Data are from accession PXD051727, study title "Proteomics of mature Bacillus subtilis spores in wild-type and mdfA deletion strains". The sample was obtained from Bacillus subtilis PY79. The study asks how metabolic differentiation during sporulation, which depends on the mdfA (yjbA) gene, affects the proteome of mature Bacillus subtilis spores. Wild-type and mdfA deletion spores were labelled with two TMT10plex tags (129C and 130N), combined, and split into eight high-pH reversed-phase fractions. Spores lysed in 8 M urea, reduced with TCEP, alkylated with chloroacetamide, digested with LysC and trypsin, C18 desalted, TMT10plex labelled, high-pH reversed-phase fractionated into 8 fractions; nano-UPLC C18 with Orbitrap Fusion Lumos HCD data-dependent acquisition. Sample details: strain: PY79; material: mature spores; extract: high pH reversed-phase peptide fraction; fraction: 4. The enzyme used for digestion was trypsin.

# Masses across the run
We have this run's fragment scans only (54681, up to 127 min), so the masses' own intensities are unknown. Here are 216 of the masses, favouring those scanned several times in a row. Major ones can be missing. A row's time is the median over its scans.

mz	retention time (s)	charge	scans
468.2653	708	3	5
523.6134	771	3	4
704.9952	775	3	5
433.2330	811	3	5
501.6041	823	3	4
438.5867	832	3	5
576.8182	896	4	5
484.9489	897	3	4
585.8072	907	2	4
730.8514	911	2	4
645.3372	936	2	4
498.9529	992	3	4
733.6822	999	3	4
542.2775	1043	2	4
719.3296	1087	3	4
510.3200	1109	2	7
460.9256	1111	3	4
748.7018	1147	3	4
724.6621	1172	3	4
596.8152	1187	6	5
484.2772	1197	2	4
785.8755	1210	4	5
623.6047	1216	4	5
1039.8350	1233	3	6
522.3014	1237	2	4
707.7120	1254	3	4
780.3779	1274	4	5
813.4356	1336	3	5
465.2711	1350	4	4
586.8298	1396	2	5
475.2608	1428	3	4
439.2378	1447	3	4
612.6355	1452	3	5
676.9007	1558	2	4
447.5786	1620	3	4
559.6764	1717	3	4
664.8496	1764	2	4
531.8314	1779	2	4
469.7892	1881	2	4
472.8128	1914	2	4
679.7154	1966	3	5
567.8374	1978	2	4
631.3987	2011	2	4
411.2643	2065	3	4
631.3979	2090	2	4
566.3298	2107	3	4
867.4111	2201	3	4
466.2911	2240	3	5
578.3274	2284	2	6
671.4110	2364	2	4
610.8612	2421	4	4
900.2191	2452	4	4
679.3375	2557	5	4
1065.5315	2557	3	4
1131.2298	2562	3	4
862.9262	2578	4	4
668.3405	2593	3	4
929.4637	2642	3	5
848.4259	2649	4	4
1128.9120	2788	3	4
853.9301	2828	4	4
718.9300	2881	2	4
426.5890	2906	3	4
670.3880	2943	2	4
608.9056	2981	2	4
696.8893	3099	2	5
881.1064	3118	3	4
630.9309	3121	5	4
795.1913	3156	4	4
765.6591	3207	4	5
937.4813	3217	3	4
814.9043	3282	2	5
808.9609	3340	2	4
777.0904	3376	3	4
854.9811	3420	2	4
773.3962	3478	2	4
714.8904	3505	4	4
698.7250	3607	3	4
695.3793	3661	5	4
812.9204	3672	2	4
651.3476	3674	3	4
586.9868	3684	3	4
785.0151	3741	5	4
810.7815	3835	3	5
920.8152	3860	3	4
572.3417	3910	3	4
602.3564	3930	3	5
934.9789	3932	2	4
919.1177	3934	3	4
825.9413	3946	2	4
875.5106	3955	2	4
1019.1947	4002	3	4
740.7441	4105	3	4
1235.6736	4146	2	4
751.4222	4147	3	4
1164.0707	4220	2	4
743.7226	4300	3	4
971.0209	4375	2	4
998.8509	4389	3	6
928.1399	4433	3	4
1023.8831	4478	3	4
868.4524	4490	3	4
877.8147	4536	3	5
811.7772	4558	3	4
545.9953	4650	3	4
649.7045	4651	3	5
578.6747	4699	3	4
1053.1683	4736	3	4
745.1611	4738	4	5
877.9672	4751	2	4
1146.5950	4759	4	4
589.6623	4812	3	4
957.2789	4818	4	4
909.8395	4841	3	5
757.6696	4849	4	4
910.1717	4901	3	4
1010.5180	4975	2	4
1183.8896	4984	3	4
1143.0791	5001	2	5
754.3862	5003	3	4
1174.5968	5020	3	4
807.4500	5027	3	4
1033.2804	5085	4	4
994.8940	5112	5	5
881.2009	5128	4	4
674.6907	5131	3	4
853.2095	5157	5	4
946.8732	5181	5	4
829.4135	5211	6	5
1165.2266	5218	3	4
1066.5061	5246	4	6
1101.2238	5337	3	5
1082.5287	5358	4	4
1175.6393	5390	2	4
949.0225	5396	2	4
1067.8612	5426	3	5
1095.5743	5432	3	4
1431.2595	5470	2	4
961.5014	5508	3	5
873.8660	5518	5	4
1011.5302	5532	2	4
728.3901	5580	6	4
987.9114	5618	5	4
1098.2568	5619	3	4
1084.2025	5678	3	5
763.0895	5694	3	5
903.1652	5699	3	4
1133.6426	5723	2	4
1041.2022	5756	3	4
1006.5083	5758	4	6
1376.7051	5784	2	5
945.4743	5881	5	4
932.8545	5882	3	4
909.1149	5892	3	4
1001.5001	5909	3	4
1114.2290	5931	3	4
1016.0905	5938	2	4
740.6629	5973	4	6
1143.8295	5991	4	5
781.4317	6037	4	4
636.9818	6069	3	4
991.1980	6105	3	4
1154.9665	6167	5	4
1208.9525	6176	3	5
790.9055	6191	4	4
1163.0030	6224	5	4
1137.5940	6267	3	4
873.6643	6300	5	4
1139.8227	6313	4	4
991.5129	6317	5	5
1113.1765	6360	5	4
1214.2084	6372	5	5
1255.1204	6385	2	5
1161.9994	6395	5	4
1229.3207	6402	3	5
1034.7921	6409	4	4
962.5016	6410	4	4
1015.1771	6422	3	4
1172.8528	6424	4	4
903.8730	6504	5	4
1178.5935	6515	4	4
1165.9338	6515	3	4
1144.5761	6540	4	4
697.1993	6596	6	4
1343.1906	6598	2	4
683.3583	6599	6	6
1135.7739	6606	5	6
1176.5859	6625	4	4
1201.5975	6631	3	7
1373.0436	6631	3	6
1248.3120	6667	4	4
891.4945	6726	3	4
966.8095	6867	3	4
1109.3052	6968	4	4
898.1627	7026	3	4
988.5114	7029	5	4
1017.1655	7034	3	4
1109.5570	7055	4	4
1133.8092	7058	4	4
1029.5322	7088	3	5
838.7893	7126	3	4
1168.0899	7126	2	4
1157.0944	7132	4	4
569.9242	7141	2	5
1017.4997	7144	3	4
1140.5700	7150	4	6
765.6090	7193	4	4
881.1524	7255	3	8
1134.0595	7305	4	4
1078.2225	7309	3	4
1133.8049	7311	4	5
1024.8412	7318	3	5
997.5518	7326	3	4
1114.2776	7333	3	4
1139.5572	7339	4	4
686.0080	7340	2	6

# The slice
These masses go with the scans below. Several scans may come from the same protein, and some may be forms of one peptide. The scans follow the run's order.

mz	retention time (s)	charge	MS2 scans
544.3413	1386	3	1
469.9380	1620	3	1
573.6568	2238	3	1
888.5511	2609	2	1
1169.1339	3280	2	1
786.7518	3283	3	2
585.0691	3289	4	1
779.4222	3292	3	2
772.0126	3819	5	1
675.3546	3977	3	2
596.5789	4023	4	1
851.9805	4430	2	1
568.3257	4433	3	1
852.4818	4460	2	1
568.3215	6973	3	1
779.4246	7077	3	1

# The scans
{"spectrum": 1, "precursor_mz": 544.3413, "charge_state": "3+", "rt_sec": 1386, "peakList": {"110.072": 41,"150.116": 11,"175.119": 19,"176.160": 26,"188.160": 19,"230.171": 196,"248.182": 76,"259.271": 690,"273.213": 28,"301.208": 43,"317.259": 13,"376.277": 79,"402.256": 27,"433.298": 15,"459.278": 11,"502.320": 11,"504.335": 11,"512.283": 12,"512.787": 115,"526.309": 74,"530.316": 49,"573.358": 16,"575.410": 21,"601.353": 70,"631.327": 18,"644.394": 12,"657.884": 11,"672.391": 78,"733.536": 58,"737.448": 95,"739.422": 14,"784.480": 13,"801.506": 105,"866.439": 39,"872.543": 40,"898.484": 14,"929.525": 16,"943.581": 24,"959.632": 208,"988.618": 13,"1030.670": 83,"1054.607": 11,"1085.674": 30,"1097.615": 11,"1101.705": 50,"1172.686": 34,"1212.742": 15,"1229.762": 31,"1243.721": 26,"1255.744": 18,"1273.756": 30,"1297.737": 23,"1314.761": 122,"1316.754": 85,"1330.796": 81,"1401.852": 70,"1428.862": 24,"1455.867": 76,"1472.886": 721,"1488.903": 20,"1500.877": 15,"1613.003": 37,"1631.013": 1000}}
Assignment: [TMT6plex]-ATQAAPEK[TMT6plex]K[TMT6plex]
How sure: high
Source protein: General stress protein 13 (yugI, P80870)
Assigned peaks: [(376.277, "y1"), (733.536, "y2"), (959.632, "y4"), (1030.670, "y5"), (1101.705, "y6"), (1229.762, "y7"), (301.208, "b1"), (402.256, "b2"), (530.316, "b3"), (601.353, "b4"), (672.391, "b5"), (898.484, "b7"), (1255.744, "b8"), (1212.742, "y7-17"), (273.213, "a1"), (502.320, "a3"), (573.358, "a4"), (644.394, "a5"), (1631.013, "parent"), (230.171, "tag ion")]

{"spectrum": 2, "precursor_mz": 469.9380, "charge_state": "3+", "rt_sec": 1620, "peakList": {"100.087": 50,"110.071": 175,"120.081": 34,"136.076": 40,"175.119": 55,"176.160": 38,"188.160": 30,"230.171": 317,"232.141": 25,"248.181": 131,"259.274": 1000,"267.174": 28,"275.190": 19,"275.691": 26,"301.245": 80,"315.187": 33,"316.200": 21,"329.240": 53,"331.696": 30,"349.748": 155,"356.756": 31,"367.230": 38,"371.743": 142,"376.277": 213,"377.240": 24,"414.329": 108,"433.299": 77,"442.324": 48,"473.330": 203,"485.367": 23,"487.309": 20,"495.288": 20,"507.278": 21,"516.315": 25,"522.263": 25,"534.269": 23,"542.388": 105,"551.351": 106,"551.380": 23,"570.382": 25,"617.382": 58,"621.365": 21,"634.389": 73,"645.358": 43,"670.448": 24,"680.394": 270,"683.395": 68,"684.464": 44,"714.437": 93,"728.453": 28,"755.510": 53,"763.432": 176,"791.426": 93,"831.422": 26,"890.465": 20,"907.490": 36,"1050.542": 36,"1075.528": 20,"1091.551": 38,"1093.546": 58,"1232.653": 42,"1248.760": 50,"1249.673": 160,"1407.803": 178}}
Assignment: [TMT6plex]-FREQ[Deamidated]GSPK[TMT6plex]
How sure: high
Source protein: Ribosome hibernation promotion factor (yvyD, P28368)
Assigned peaks: [(376.277, "y1"), (473.330, "y2"), (617.382, "y4"), (377.240, "b1"), (267.174, "b2^2+"), (331.696, "b3^2+"), (791.426, "b4"), (516.315, "b2-17"), (645.358, "b3-17"), (831.422, "b5-17"), (634.389, "a3"), (763.432, "a4"), (1407.803, "parent"), (120.081, "imm. F"), (230.171, "tag ion")]

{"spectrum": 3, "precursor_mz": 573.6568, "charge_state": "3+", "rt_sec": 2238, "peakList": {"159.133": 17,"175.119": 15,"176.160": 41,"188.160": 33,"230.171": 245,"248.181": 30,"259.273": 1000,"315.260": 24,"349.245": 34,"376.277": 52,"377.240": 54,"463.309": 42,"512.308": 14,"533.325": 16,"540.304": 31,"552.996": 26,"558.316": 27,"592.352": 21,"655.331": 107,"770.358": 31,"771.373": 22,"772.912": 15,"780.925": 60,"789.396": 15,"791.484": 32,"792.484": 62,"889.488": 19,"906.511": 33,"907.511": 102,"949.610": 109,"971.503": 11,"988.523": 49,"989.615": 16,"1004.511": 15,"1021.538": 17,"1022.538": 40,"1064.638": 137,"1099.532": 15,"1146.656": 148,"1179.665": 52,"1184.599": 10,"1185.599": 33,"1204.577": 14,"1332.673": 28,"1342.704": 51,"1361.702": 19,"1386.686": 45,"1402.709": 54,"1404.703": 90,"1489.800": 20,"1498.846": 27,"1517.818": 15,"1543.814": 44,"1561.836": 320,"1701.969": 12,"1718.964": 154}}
Assignment: [TMT6plex]-FYN[Deamidated]DK[TMT6plex]ESK[TMT6plex]
How sure: high
Source protein: Ribosome hibernation promotion factor (yvyD, P28368)
Assigned peaks: [(376.277, "y1"), (463.309, "y2"), (592.352, "y3"), (949.610, "y4"), (1064.638, "y5"), (1179.665, "y6"), (377.240, "b1"), (540.304, "b2"), (655.331, "b3"), (770.358, "b4"), (349.245, "a1"), (512.308, "a2"), (1718.964, "parent"), (230.171, "tag ion")]

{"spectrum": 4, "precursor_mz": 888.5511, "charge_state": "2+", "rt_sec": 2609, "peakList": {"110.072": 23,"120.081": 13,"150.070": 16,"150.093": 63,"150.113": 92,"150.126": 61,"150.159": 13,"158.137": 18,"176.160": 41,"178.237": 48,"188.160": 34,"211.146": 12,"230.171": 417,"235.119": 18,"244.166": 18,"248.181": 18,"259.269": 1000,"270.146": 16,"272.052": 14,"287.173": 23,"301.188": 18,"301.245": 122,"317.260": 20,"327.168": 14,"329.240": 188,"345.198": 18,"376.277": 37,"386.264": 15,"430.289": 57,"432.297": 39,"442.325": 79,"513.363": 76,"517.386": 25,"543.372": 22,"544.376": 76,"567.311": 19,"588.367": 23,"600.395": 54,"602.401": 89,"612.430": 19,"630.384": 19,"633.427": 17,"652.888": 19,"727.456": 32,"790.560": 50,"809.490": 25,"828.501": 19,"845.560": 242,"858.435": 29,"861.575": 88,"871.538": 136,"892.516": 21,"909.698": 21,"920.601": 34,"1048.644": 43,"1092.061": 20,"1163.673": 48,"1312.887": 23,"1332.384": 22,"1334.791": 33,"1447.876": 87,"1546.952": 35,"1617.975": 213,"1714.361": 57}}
Assignment: [TMT6plex]-VLAVDEEK[TMT6plex]GK[TMT6plex] with an M+1 precursor
How sure: high
Source protein: General stress protein 13 (yugI, P80870)
Assigned peaks: [(376.277, "y1"), (790.560, "y3"), (1048.644, "y5"), (1163.673, "y6"), (329.240, "b1"), (442.325, "b2"), (513.363, "b3"), (612.430, "b4"), (727.456, "b5"), (301.245, "a1"), (230.171, "tag ion")]

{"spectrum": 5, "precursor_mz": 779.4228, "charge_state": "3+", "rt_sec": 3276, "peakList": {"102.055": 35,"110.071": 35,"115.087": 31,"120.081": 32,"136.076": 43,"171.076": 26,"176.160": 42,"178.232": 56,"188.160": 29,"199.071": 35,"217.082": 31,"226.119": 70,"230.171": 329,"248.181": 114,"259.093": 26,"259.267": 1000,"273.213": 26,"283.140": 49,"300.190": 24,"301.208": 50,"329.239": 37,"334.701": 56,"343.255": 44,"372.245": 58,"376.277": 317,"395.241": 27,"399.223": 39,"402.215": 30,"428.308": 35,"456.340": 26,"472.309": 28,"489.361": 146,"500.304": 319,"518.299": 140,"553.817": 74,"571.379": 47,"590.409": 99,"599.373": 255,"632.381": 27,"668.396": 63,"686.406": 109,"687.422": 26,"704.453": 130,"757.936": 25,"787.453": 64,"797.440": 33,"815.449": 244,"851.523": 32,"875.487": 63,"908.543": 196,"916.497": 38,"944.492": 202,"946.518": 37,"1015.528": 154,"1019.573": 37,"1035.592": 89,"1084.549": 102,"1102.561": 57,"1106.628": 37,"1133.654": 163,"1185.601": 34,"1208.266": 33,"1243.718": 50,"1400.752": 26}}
Assignment: [TMT6plex]-AAQVSEEASTPQGFNTLK[TMT6plex]
How sure: high
Source protein: General stress protein 13 (yugI, P80870)
Assigned peaks: [(376.277, "y1"), (489.361, "y2"), (590.409, "y3"), (704.453, "y4"), (851.523, "y5"), (908.543, "y6"), (1133.654, "y8"), (301.208, "b1"), (372.245, "b2"), (500.304, "b3"), (599.373, "b4"), (686.406, "b5"), (815.449, "b6"), (944.492, "b7"), (1015.528, "b8"), (1102.561, "b9"), (687.422, "y4-17"), (1019.573, "y7-17"), (668.396, "b5-18"), (797.440, "b6-18"), (1084.549, "b9-18"), (1185.601, "b10-18"), (273.213, "a1"), (472.309, "a3"), (571.379, "a4"), (787.453, "a6"), (916.497, "a7"), (199.071, "int(SE-18)"), (217.082, "int(SE)"), (226.119, "int(PQ)"), (259.093, "int(EE)"), (283.140, "int(PQG)"), (102.055, "imm. E"), (120.081, "imm. F"), (230.171, "tag ion")]

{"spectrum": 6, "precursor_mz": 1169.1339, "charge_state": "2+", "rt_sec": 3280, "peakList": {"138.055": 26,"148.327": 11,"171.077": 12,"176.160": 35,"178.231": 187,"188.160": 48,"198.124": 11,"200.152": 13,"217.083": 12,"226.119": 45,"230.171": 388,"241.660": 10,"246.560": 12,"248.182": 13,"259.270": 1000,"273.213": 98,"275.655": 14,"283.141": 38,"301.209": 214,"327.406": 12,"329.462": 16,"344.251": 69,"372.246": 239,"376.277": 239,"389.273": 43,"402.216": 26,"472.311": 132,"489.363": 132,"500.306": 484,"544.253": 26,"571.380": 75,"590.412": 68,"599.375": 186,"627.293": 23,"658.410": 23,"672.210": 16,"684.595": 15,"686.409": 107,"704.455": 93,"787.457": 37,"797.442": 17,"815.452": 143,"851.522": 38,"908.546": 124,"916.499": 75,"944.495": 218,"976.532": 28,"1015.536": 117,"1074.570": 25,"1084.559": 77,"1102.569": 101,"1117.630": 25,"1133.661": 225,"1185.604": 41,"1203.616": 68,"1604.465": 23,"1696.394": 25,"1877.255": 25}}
Assignment: [TMT6plex]-AAQVSEEASTPQGFNTLK[TMT6plex] with an M+1 precursor
How sure: high
Source protein: General stress protein 13 (yugI, P80870)
Assigned peaks: [(376.277, "y1"), (489.363, "y2"), (590.412, "y3"), (704.455, "y4"), (851.522, "y5"), (908.546, "y6"), (1133.661, "y8"), (301.209, "b1"), (372.246, "b2"), (500.306, "b3"), (599.375, "b4"), (686.409, "b5"), (815.452, "b6"), (944.495, "b7"), (1015.536, "b8"), (1102.569, "b9"), (1203.616, "b10"), (797.442, "b6-18"), (1084.559, "b9-18"), (1185.604, "b10-18"), (273.213, "a1"), (344.251, "a2"), (472.311, "a3"), (571.380, "a4"), (658.410, "a5"), (787.457, "a6"), (916.499, "a7"), (1074.570, "a9"), (198.124, "int(PQ-28)"), (217.083, "int(SE)"), (226.119, "int(PQ)"), (283.141, "int(PQG)"), (544.253, "int(PQGFN)"), (230.171, "tag ion")]

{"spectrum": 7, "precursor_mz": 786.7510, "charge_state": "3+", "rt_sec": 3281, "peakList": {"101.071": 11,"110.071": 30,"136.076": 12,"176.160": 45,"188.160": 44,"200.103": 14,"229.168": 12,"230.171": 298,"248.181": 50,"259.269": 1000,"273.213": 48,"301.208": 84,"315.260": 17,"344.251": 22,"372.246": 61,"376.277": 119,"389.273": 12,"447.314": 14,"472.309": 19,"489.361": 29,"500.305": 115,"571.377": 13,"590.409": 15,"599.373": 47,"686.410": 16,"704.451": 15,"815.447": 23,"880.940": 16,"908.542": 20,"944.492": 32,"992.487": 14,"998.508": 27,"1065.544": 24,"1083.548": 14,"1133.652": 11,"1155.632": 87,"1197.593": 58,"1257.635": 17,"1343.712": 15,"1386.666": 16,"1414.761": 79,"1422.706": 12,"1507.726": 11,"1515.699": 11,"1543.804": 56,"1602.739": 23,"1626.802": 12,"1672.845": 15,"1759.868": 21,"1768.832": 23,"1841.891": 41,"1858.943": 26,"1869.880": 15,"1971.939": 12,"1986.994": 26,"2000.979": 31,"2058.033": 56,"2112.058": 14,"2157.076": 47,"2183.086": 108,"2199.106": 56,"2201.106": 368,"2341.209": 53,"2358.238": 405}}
Assignment: unknown

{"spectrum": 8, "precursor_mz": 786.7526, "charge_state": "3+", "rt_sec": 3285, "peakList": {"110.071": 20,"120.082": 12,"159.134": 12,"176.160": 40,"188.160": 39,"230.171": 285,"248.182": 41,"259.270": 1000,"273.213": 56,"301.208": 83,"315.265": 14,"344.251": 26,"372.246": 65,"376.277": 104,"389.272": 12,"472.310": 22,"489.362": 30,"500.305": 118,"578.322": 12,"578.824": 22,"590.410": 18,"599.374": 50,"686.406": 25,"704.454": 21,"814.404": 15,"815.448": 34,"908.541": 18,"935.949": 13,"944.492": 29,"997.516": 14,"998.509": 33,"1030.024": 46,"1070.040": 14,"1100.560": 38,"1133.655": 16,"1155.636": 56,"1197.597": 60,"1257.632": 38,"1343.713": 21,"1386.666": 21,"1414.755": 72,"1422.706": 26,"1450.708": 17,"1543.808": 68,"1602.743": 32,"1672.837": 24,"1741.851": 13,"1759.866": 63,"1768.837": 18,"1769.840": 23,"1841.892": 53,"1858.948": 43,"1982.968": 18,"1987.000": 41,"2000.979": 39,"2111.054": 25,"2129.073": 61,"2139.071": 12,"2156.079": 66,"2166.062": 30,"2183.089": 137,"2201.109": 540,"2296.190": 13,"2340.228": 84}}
Assignment: none found

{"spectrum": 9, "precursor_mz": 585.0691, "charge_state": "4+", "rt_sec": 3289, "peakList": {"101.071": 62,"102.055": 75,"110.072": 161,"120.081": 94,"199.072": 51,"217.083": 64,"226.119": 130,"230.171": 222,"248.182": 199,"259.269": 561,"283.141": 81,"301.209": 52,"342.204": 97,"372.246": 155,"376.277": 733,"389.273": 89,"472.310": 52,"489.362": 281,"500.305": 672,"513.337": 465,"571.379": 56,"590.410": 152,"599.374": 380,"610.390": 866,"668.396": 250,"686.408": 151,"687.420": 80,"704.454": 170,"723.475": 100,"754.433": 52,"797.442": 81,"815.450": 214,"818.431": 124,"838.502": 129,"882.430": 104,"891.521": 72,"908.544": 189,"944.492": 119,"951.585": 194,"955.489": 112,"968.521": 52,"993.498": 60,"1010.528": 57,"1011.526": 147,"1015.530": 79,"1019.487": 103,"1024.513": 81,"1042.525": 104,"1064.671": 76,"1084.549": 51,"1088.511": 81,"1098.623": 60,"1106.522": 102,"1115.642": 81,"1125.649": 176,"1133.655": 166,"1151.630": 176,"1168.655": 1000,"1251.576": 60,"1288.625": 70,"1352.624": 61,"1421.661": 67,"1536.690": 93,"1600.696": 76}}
Assignment: [TMT6plex]-AAQVSEEASTPQGFNTLK[TMT6plex] with an M+1 precursor
How sure: high
Source protein: General stress protein 13 (yugI, P80870)
Assigned peaks: [(376.277, "y1"), (489.362, "y2"), (590.410, "y3"), (704.454, "y4"), (908.544, "y6"), (1133.655, "y8"), (301.209, "b1"), (372.246, "b2"), (500.305, "b3"), (599.374, "b4"), (686.408, "b5"), (815.450, "b6"), (944.492, "b7"), (1015.530, "b8"), (687.420, "y4-17"), (891.521, "y6-17"), (1115.642, "y8-18"), (668.396, "b5-18"), (797.442, "b6-18"), (1084.549, "b9-18"), (472.310, "a3"), (571.379, "a4"), (283.141, "int(PQG)"), (101.071, "imm. Q"), (102.055, "imm. E"), (120.081, "imm. F"), (230.171, "tag ion")]

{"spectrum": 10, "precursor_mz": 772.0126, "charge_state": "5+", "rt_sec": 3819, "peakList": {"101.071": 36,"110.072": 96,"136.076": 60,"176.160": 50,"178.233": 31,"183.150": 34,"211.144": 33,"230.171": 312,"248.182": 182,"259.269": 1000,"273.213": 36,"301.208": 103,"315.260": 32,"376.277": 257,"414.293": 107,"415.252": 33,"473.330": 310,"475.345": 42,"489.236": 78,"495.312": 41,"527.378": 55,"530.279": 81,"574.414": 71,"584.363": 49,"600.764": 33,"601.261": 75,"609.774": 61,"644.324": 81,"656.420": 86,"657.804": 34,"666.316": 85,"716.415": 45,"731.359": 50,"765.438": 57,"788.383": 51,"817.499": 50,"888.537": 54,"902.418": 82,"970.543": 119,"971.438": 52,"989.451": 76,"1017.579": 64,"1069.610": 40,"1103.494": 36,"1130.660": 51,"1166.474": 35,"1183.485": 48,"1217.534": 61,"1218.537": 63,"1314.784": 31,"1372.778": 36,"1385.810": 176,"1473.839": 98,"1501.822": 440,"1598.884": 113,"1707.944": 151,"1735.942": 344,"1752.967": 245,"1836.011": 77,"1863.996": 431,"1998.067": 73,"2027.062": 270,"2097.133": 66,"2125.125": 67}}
Assignment: not identified
A peptide near this m/z would explain some peaks: [TMT6plex]-ALIEAGADVVK[TMT6plex] [z=2] - y1 376.277, b2 414.293, y2 475.345, b3 527.378, y3 574.414, b4 656.420, y6 817.499, y7 888.537, b8 970.543, y8 1017.579, b9 1069.610, y9 1130.660

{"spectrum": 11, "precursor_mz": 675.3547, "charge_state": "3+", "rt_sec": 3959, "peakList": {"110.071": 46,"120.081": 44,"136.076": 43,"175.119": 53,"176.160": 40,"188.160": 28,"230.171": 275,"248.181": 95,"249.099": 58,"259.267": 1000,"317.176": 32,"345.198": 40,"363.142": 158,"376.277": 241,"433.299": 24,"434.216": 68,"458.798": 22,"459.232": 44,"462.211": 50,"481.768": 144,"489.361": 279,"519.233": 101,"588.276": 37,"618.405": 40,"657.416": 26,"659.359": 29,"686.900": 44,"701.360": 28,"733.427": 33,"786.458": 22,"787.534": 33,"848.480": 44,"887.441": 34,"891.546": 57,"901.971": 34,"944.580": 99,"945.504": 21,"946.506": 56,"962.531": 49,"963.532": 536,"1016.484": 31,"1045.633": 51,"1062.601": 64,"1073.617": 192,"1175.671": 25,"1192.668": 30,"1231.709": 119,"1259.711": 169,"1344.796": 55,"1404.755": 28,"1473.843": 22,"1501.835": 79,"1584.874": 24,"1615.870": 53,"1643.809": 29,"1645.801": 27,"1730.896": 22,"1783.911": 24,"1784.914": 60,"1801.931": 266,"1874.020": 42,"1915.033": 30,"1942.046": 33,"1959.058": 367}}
Assignment: [TMT6plex]-DK[TMT6plex]LEEWIEM[Oxidation]SNR
How sure: fairly high
Source protein: General stress protein 13 (yugI, P80870)
Assigned peaks: [(175.119, "y1"), (345.198, "b1"), (944.580, "b4"), (1073.617, "b5"), (1259.711, "b6"), (686.900, "b7^2+"), (1501.835, "b8"), (459.232, "y4-64"), (588.276, "y5-64"), (701.360, "y6-64"), (887.441, "y7-64"), (1016.484, "y8-64"), (1615.870, "y11-64"), (1584.874, "b9-64"), (1045.633, "a5"), (1231.709, "a6"), (1473.843, "a8"), (230.171, "tag ion")]

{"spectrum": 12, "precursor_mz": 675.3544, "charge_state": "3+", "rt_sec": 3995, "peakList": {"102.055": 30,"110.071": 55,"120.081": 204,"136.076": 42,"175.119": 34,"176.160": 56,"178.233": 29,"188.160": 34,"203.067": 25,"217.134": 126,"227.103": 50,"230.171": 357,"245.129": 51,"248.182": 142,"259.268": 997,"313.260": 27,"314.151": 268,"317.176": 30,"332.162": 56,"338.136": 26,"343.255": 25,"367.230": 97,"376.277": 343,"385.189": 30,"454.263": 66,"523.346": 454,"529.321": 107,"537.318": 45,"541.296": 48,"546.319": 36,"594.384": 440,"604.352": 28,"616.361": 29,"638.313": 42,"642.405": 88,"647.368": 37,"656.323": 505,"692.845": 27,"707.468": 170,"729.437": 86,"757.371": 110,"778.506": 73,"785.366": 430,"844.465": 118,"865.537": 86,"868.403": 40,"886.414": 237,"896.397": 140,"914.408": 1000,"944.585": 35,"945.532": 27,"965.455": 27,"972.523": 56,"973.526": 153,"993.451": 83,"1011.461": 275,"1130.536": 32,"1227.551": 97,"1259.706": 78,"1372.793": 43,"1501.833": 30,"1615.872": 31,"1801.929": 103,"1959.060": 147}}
Assignment: [TMT6plex]-HSSDEEPFSALAFK[TMT6plex] with an M+1 precursor
How sure: fairly high
Source protein: Elongation factor G (fusA, P80868)
Assigned peaks: [(376.277, "y1"), (523.346, "y2"), (594.384, "y3"), (707.468, "y4"), (778.506, "y5"), (865.537, "y6"), (367.230, "b1"), (454.263, "b2"), (541.296, "b3"), (656.323, "b4"), (785.366, "b5"), (914.408, "b6"), (1011.461, "b7"), (638.313, "b4-18"), (896.397, "b6-18"), (993.451, "b7-18"), (1227.551, "b9-18"), (757.371, "a5"), (886.414, "a6"), (203.067, "int(SD)"), (217.134, "int(PF-28)"), (227.103, "int(EP)"), (245.129, "int(PF)"), (314.151, "int(PFS-18)"), (332.162, "int(PFS)"), (102.055, "imm. E"), (110.071, "imm. H"), (120.081, "imm. F"), (230.171, "tag ion")]

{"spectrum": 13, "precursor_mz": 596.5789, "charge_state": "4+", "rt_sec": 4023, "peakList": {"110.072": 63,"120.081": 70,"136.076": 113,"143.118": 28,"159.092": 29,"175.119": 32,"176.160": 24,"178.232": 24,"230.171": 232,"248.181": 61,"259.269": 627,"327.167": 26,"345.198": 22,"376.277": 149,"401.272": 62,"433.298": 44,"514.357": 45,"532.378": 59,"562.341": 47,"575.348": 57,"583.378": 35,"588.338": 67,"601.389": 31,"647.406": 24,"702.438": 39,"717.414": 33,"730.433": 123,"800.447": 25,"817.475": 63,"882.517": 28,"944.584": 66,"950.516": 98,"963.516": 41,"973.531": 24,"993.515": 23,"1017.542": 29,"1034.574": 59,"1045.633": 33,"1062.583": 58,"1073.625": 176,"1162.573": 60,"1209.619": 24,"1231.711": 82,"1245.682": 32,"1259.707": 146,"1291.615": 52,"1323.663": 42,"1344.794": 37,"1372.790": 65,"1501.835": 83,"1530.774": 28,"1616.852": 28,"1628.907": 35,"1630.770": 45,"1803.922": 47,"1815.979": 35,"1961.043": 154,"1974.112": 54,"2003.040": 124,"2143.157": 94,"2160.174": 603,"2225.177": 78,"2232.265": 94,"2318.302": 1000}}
Assignment: [TMT6plex]-DK[TMT6plex]LEEWIEM[Oxidation]SN[Deamidated]RK[TMT6plex] with an M+1 precursor
How sure: fairly high
Source protein: General stress protein 13 (yugI, P80870)
Assigned peaks: [(376.277, "y1"), (532.378, "y2"), (647.406, "y3"), (345.198, "b1"), (944.584, "b4"), (1073.625, "b5"), (1259.707, "b6"), (1372.790, "b7"), (1501.835, "b8"), (717.414, "y4-17"), (817.475, "y5-64"), (1245.682, "y8-64"), (1616.852, "y11-64"), (1974.112, "y12-64"), (1045.633, "a5"), (1231.711, "a6"), (1344.794, "a7"), (159.092, "imm. W"), (230.171, "tag ion")]

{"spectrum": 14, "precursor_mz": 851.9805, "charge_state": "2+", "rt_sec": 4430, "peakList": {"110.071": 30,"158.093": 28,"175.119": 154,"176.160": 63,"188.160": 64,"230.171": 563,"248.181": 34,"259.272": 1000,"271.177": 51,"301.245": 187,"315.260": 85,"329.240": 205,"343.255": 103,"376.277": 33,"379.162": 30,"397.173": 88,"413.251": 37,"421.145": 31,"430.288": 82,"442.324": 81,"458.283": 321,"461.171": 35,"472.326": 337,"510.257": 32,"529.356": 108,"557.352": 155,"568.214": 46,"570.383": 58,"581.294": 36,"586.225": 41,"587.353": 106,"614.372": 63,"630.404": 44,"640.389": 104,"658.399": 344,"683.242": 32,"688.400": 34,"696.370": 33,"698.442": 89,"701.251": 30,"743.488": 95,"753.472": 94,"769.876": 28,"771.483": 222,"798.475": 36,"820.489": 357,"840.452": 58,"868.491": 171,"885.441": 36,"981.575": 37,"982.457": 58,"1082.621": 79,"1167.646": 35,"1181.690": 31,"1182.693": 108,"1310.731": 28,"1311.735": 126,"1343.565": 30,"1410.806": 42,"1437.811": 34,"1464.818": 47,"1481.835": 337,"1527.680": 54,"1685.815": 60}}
Assignment: [TMT6plex]-VEVTIPM[Oxidation]TDLALR
How sure: high
Source protein: Ribosome hibernation promotion factor (yvyD, P28368)
Assigned peaks: [(175.119, "y1"), (472.326, "y4"), (587.353, "y5"), (688.400, "y6"), (329.240, "b1"), (458.283, "b2"), (557.352, "b3"), (658.399, "b4"), (771.483, "b5"), (158.093, "y1-17"), (271.177, "y2-17"), (868.491, "y8-64"), (981.575, "y9-64"), (1082.621, "y10-64"), (1181.690, "y11-64"), (1310.731, "y12-64"), (640.389, "b4-18"), (753.472, "b5-18"), (1167.646, "b9-64"), (301.245, "a1"), (430.288, "a2"), (529.356, "a3"), (630.404, "a4"), (743.488, "a5"), (461.171, "int(PM[Oxidation]TD)"), (230.171, "tag ion")]

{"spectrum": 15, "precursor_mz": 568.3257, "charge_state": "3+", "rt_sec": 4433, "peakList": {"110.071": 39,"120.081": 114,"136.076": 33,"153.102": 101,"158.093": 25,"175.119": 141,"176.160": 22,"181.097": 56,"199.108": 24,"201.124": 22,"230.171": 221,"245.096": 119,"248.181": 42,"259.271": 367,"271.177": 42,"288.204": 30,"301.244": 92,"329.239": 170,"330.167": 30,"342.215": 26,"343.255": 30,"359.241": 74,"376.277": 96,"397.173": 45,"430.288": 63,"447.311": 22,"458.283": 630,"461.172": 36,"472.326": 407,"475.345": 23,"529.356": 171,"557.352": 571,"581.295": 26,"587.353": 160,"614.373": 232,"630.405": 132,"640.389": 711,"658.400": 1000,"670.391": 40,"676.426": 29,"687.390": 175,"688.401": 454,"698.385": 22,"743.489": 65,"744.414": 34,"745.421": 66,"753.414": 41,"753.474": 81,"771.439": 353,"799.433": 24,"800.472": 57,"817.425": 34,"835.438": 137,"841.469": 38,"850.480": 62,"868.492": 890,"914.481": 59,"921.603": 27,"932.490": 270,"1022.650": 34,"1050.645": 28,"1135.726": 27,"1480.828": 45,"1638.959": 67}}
Same neutral mass as scan 14, in a different charge state and at about the same time. The peaks in common include that scan's b1, b2, b3, b4, y1, y4, y5 and y6.
Assignment: [TMT6plex]-VEVTIPM[Oxidation]TDLALR
How sure: high
Source protein: Ribosome hibernation promotion factor (yvyD, P28368)
Assigned peaks: [(175.119, "y1"), (288.204, "y2"), (359.241, "y3"), (472.326, "y4"), (587.353, "y5"), (688.401, "y6"), (835.438, "y7"), (932.490, "y8"), (329.239, "b1"), (458.283, "b2"), (557.352, "b3"), (658.400, "b4"), (158.093, "y1-17"), (271.177, "y2-17"), (342.215, "y3-17"), (670.391, "y6-18"), (771.439, "y7-64"), (817.425, "y7-18"), (868.492, "y8-64"), (914.481, "y8-18"), (640.389, "b4-18"), (753.474, "b5-18"), (301.244, "a1"), (430.288, "a2"), (529.356, "a3"), (630.405, "a4"), (201.124, "int(VT)"), (245.096, "int(PM[Oxidation])"), (330.167, "int(EVT)"), (461.172, "int(PM[Oxidation]TD)"), (230.171, "tag ion")]

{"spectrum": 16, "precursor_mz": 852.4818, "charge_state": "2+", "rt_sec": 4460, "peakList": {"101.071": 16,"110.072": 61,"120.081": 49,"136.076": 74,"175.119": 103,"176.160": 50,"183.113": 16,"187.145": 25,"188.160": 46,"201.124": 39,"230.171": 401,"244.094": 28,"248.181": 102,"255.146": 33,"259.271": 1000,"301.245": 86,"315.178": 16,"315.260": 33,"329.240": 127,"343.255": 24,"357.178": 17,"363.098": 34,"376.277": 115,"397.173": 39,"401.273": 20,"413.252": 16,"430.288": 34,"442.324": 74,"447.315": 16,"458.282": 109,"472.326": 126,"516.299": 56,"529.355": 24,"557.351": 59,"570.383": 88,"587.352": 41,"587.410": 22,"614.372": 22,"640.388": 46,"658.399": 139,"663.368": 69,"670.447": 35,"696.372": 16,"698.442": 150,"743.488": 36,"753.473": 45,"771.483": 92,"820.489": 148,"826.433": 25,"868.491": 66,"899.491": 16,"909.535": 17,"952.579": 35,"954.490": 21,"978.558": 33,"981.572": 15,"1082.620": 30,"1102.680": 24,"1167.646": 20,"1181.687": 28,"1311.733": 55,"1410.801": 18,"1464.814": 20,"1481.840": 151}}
Assignment: [TMT6plex]-VEVTIPM[Oxidation]TDLALR with an M+1 precursor
How sure: high
Source protein: Ribosome hibernation promotion factor (yvyD, P28368)
Assigned peaks: [(175.119, "y1"), (472.326, "y4"), (587.352, "y5"), (329.240, "b1"), (458.282, "b2"), (557.351, "b3"), (658.399, "b4"), (771.483, "b5"), (868.491, "y8-64"), (981.572, "y9-64"), (1082.620, "y10-64"), (1181.687, "y11-64"), (640.388, "b4-18"), (753.473, "b5-18"), (1167.646, "b9-64"), (301.245, "a1"), (430.288, "a2"), (529.355, "a3"), (743.488, "a5"), (230.171, "tag ion")]

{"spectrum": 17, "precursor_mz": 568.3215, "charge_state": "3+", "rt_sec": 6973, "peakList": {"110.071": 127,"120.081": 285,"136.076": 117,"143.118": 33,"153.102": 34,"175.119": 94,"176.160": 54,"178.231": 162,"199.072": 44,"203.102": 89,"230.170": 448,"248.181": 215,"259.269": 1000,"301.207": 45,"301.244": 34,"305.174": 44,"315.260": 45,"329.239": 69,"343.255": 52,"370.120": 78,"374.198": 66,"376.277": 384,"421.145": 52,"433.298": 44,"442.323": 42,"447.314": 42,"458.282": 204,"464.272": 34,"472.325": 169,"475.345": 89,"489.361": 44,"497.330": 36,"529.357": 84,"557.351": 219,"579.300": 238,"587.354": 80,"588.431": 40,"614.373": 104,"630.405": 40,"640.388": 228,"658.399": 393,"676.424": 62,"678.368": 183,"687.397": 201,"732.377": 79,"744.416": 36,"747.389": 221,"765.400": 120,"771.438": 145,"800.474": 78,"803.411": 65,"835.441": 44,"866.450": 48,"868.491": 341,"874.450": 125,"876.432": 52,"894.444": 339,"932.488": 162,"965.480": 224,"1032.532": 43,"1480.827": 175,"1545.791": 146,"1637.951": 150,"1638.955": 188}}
Same neutral mass as scan 14, at another charge, but 42 min later. The peaks in common include scan 14's b1, b2, b3, b4, y1, y4 and y5.
Assignment: [TMT6plex]-VEVTIPM[Oxidation]TDLALR
How sure: fairly high
Source protein: Ribosome hibernation promotion factor (yvyD, P28368)
Assigned peaks: [(175.119, "y1"), (472.325, "y4"), (587.354, "y5"), (835.441, "y7"), (932.488, "y8"), (329.239, "b1"), (458.282, "b2"), (557.351, "b3"), (658.399, "b4"), (771.438, "y7-64"), (868.491, "y8-64"), (640.388, "b4-18"), (301.244, "a1"), (529.357, "a3"), (630.405, "a4"), (230.170, "tag ion")]

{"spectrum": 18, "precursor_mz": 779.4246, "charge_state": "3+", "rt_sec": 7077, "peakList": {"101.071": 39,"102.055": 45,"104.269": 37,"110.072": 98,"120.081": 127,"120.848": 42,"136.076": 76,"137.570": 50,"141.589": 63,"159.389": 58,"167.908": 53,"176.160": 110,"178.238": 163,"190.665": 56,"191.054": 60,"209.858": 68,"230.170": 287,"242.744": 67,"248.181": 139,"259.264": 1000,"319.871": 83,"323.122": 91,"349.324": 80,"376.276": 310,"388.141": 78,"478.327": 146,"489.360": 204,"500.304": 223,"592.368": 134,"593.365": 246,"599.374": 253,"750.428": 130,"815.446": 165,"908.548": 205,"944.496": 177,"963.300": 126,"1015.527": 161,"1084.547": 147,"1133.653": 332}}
The same precursor as scan 5, but 63 min later. Recurring here: scan 5's b4, b6, b7, b8, y1, y2, y6 and y8.
Assignment: [TMT6plex]-AAQVSEEASTPQGFNTLK[TMT6plex]
How sure: high
Source protein: General stress protein 13 (yugI, P80870)
Assigned peaks: [(376.276, "y1"), (489.360, "y2"), (908.548, "y6"), (1133.653, "y8"), (500.304, "b3"), (599.374, "b4"), (815.446, "b6"), (944.496, "b7"), (1015.527, "b8"), (1084.547, "b9-18"), (101.071, "imm. Q"), (102.055, "imm. E"), (120.081, "imm. F"), (230.170, "tag ion")]

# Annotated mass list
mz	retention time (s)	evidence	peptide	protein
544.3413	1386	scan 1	[TMT6plex]-ATQAAPEK[TMT6plex]K[TMT6plex]	yugI
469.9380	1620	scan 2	[TMT6plex]-FREQ[Deamidated]GSPK[TMT6plex]	yvyD
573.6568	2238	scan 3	[TMT6plex]-FYN[Deamidated]DK[TMT6plex]ESK[TMT6plex]	yvyD
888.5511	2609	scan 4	[TMT6plex]-VLAVDEEK[TMT6plex]GK[TMT6plex] with an M+1 precursor	yugI
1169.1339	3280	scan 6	[TMT6plex]-AAQVSEEASTPQGFNTLK[TMT6plex] with an M+1 precursor	yugI
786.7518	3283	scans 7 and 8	unknown	-
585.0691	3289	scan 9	[TMT6plex]-AAQVSEEASTPQGFNTLK[TMT6plex] with an M+1 precursor	yugI
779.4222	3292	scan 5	[TMT6plex]-AAQVSEEASTPQGFNTLK[TMT6plex]	yugI
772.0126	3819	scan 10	unknown	-
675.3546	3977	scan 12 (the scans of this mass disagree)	[TMT6plex]-HSSDEEPFSALAFK[TMT6plex] with an M+1 precursor	fusA
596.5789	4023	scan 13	[TMT6plex]-DK[TMT6plex]LEEWIEM[Oxidation]SN[Deamidated]RK[TMT6plex] with an M+1 precursor	yugI
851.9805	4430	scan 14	[TMT6plex]-VEVTIPM[Oxidation]TDLALR	yvyD
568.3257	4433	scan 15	[TMT6plex]-VEVTIPM[Oxidation]TDLALR	yvyD
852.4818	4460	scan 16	[TMT6plex]-VEVTIPM[Oxidation]TDLALR with an M+1 precursor	yvyD
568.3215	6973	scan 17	[TMT6plex]-VEVTIPM[Oxidation]TDLALR	yvyD
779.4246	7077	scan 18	[TMT6plex]-AAQVSEEASTPQGFNTLK[TMT6plex]	yugI

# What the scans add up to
- Scans 1, 4, 5, 6, 9, 11, 13 and 18: 5 peptides of General stress protein 13 (yugI, P80870). These scans cover residues 62-71, 78-86 and 95-125 of its 130 residues.
- Scans 2, 3, 14, 15, 16 and 17: 3 peptides of Ribosome hibernation promotion factor (yvyD, P28368). These scans cover residues 45-65 and 99-106 of its 189 residues.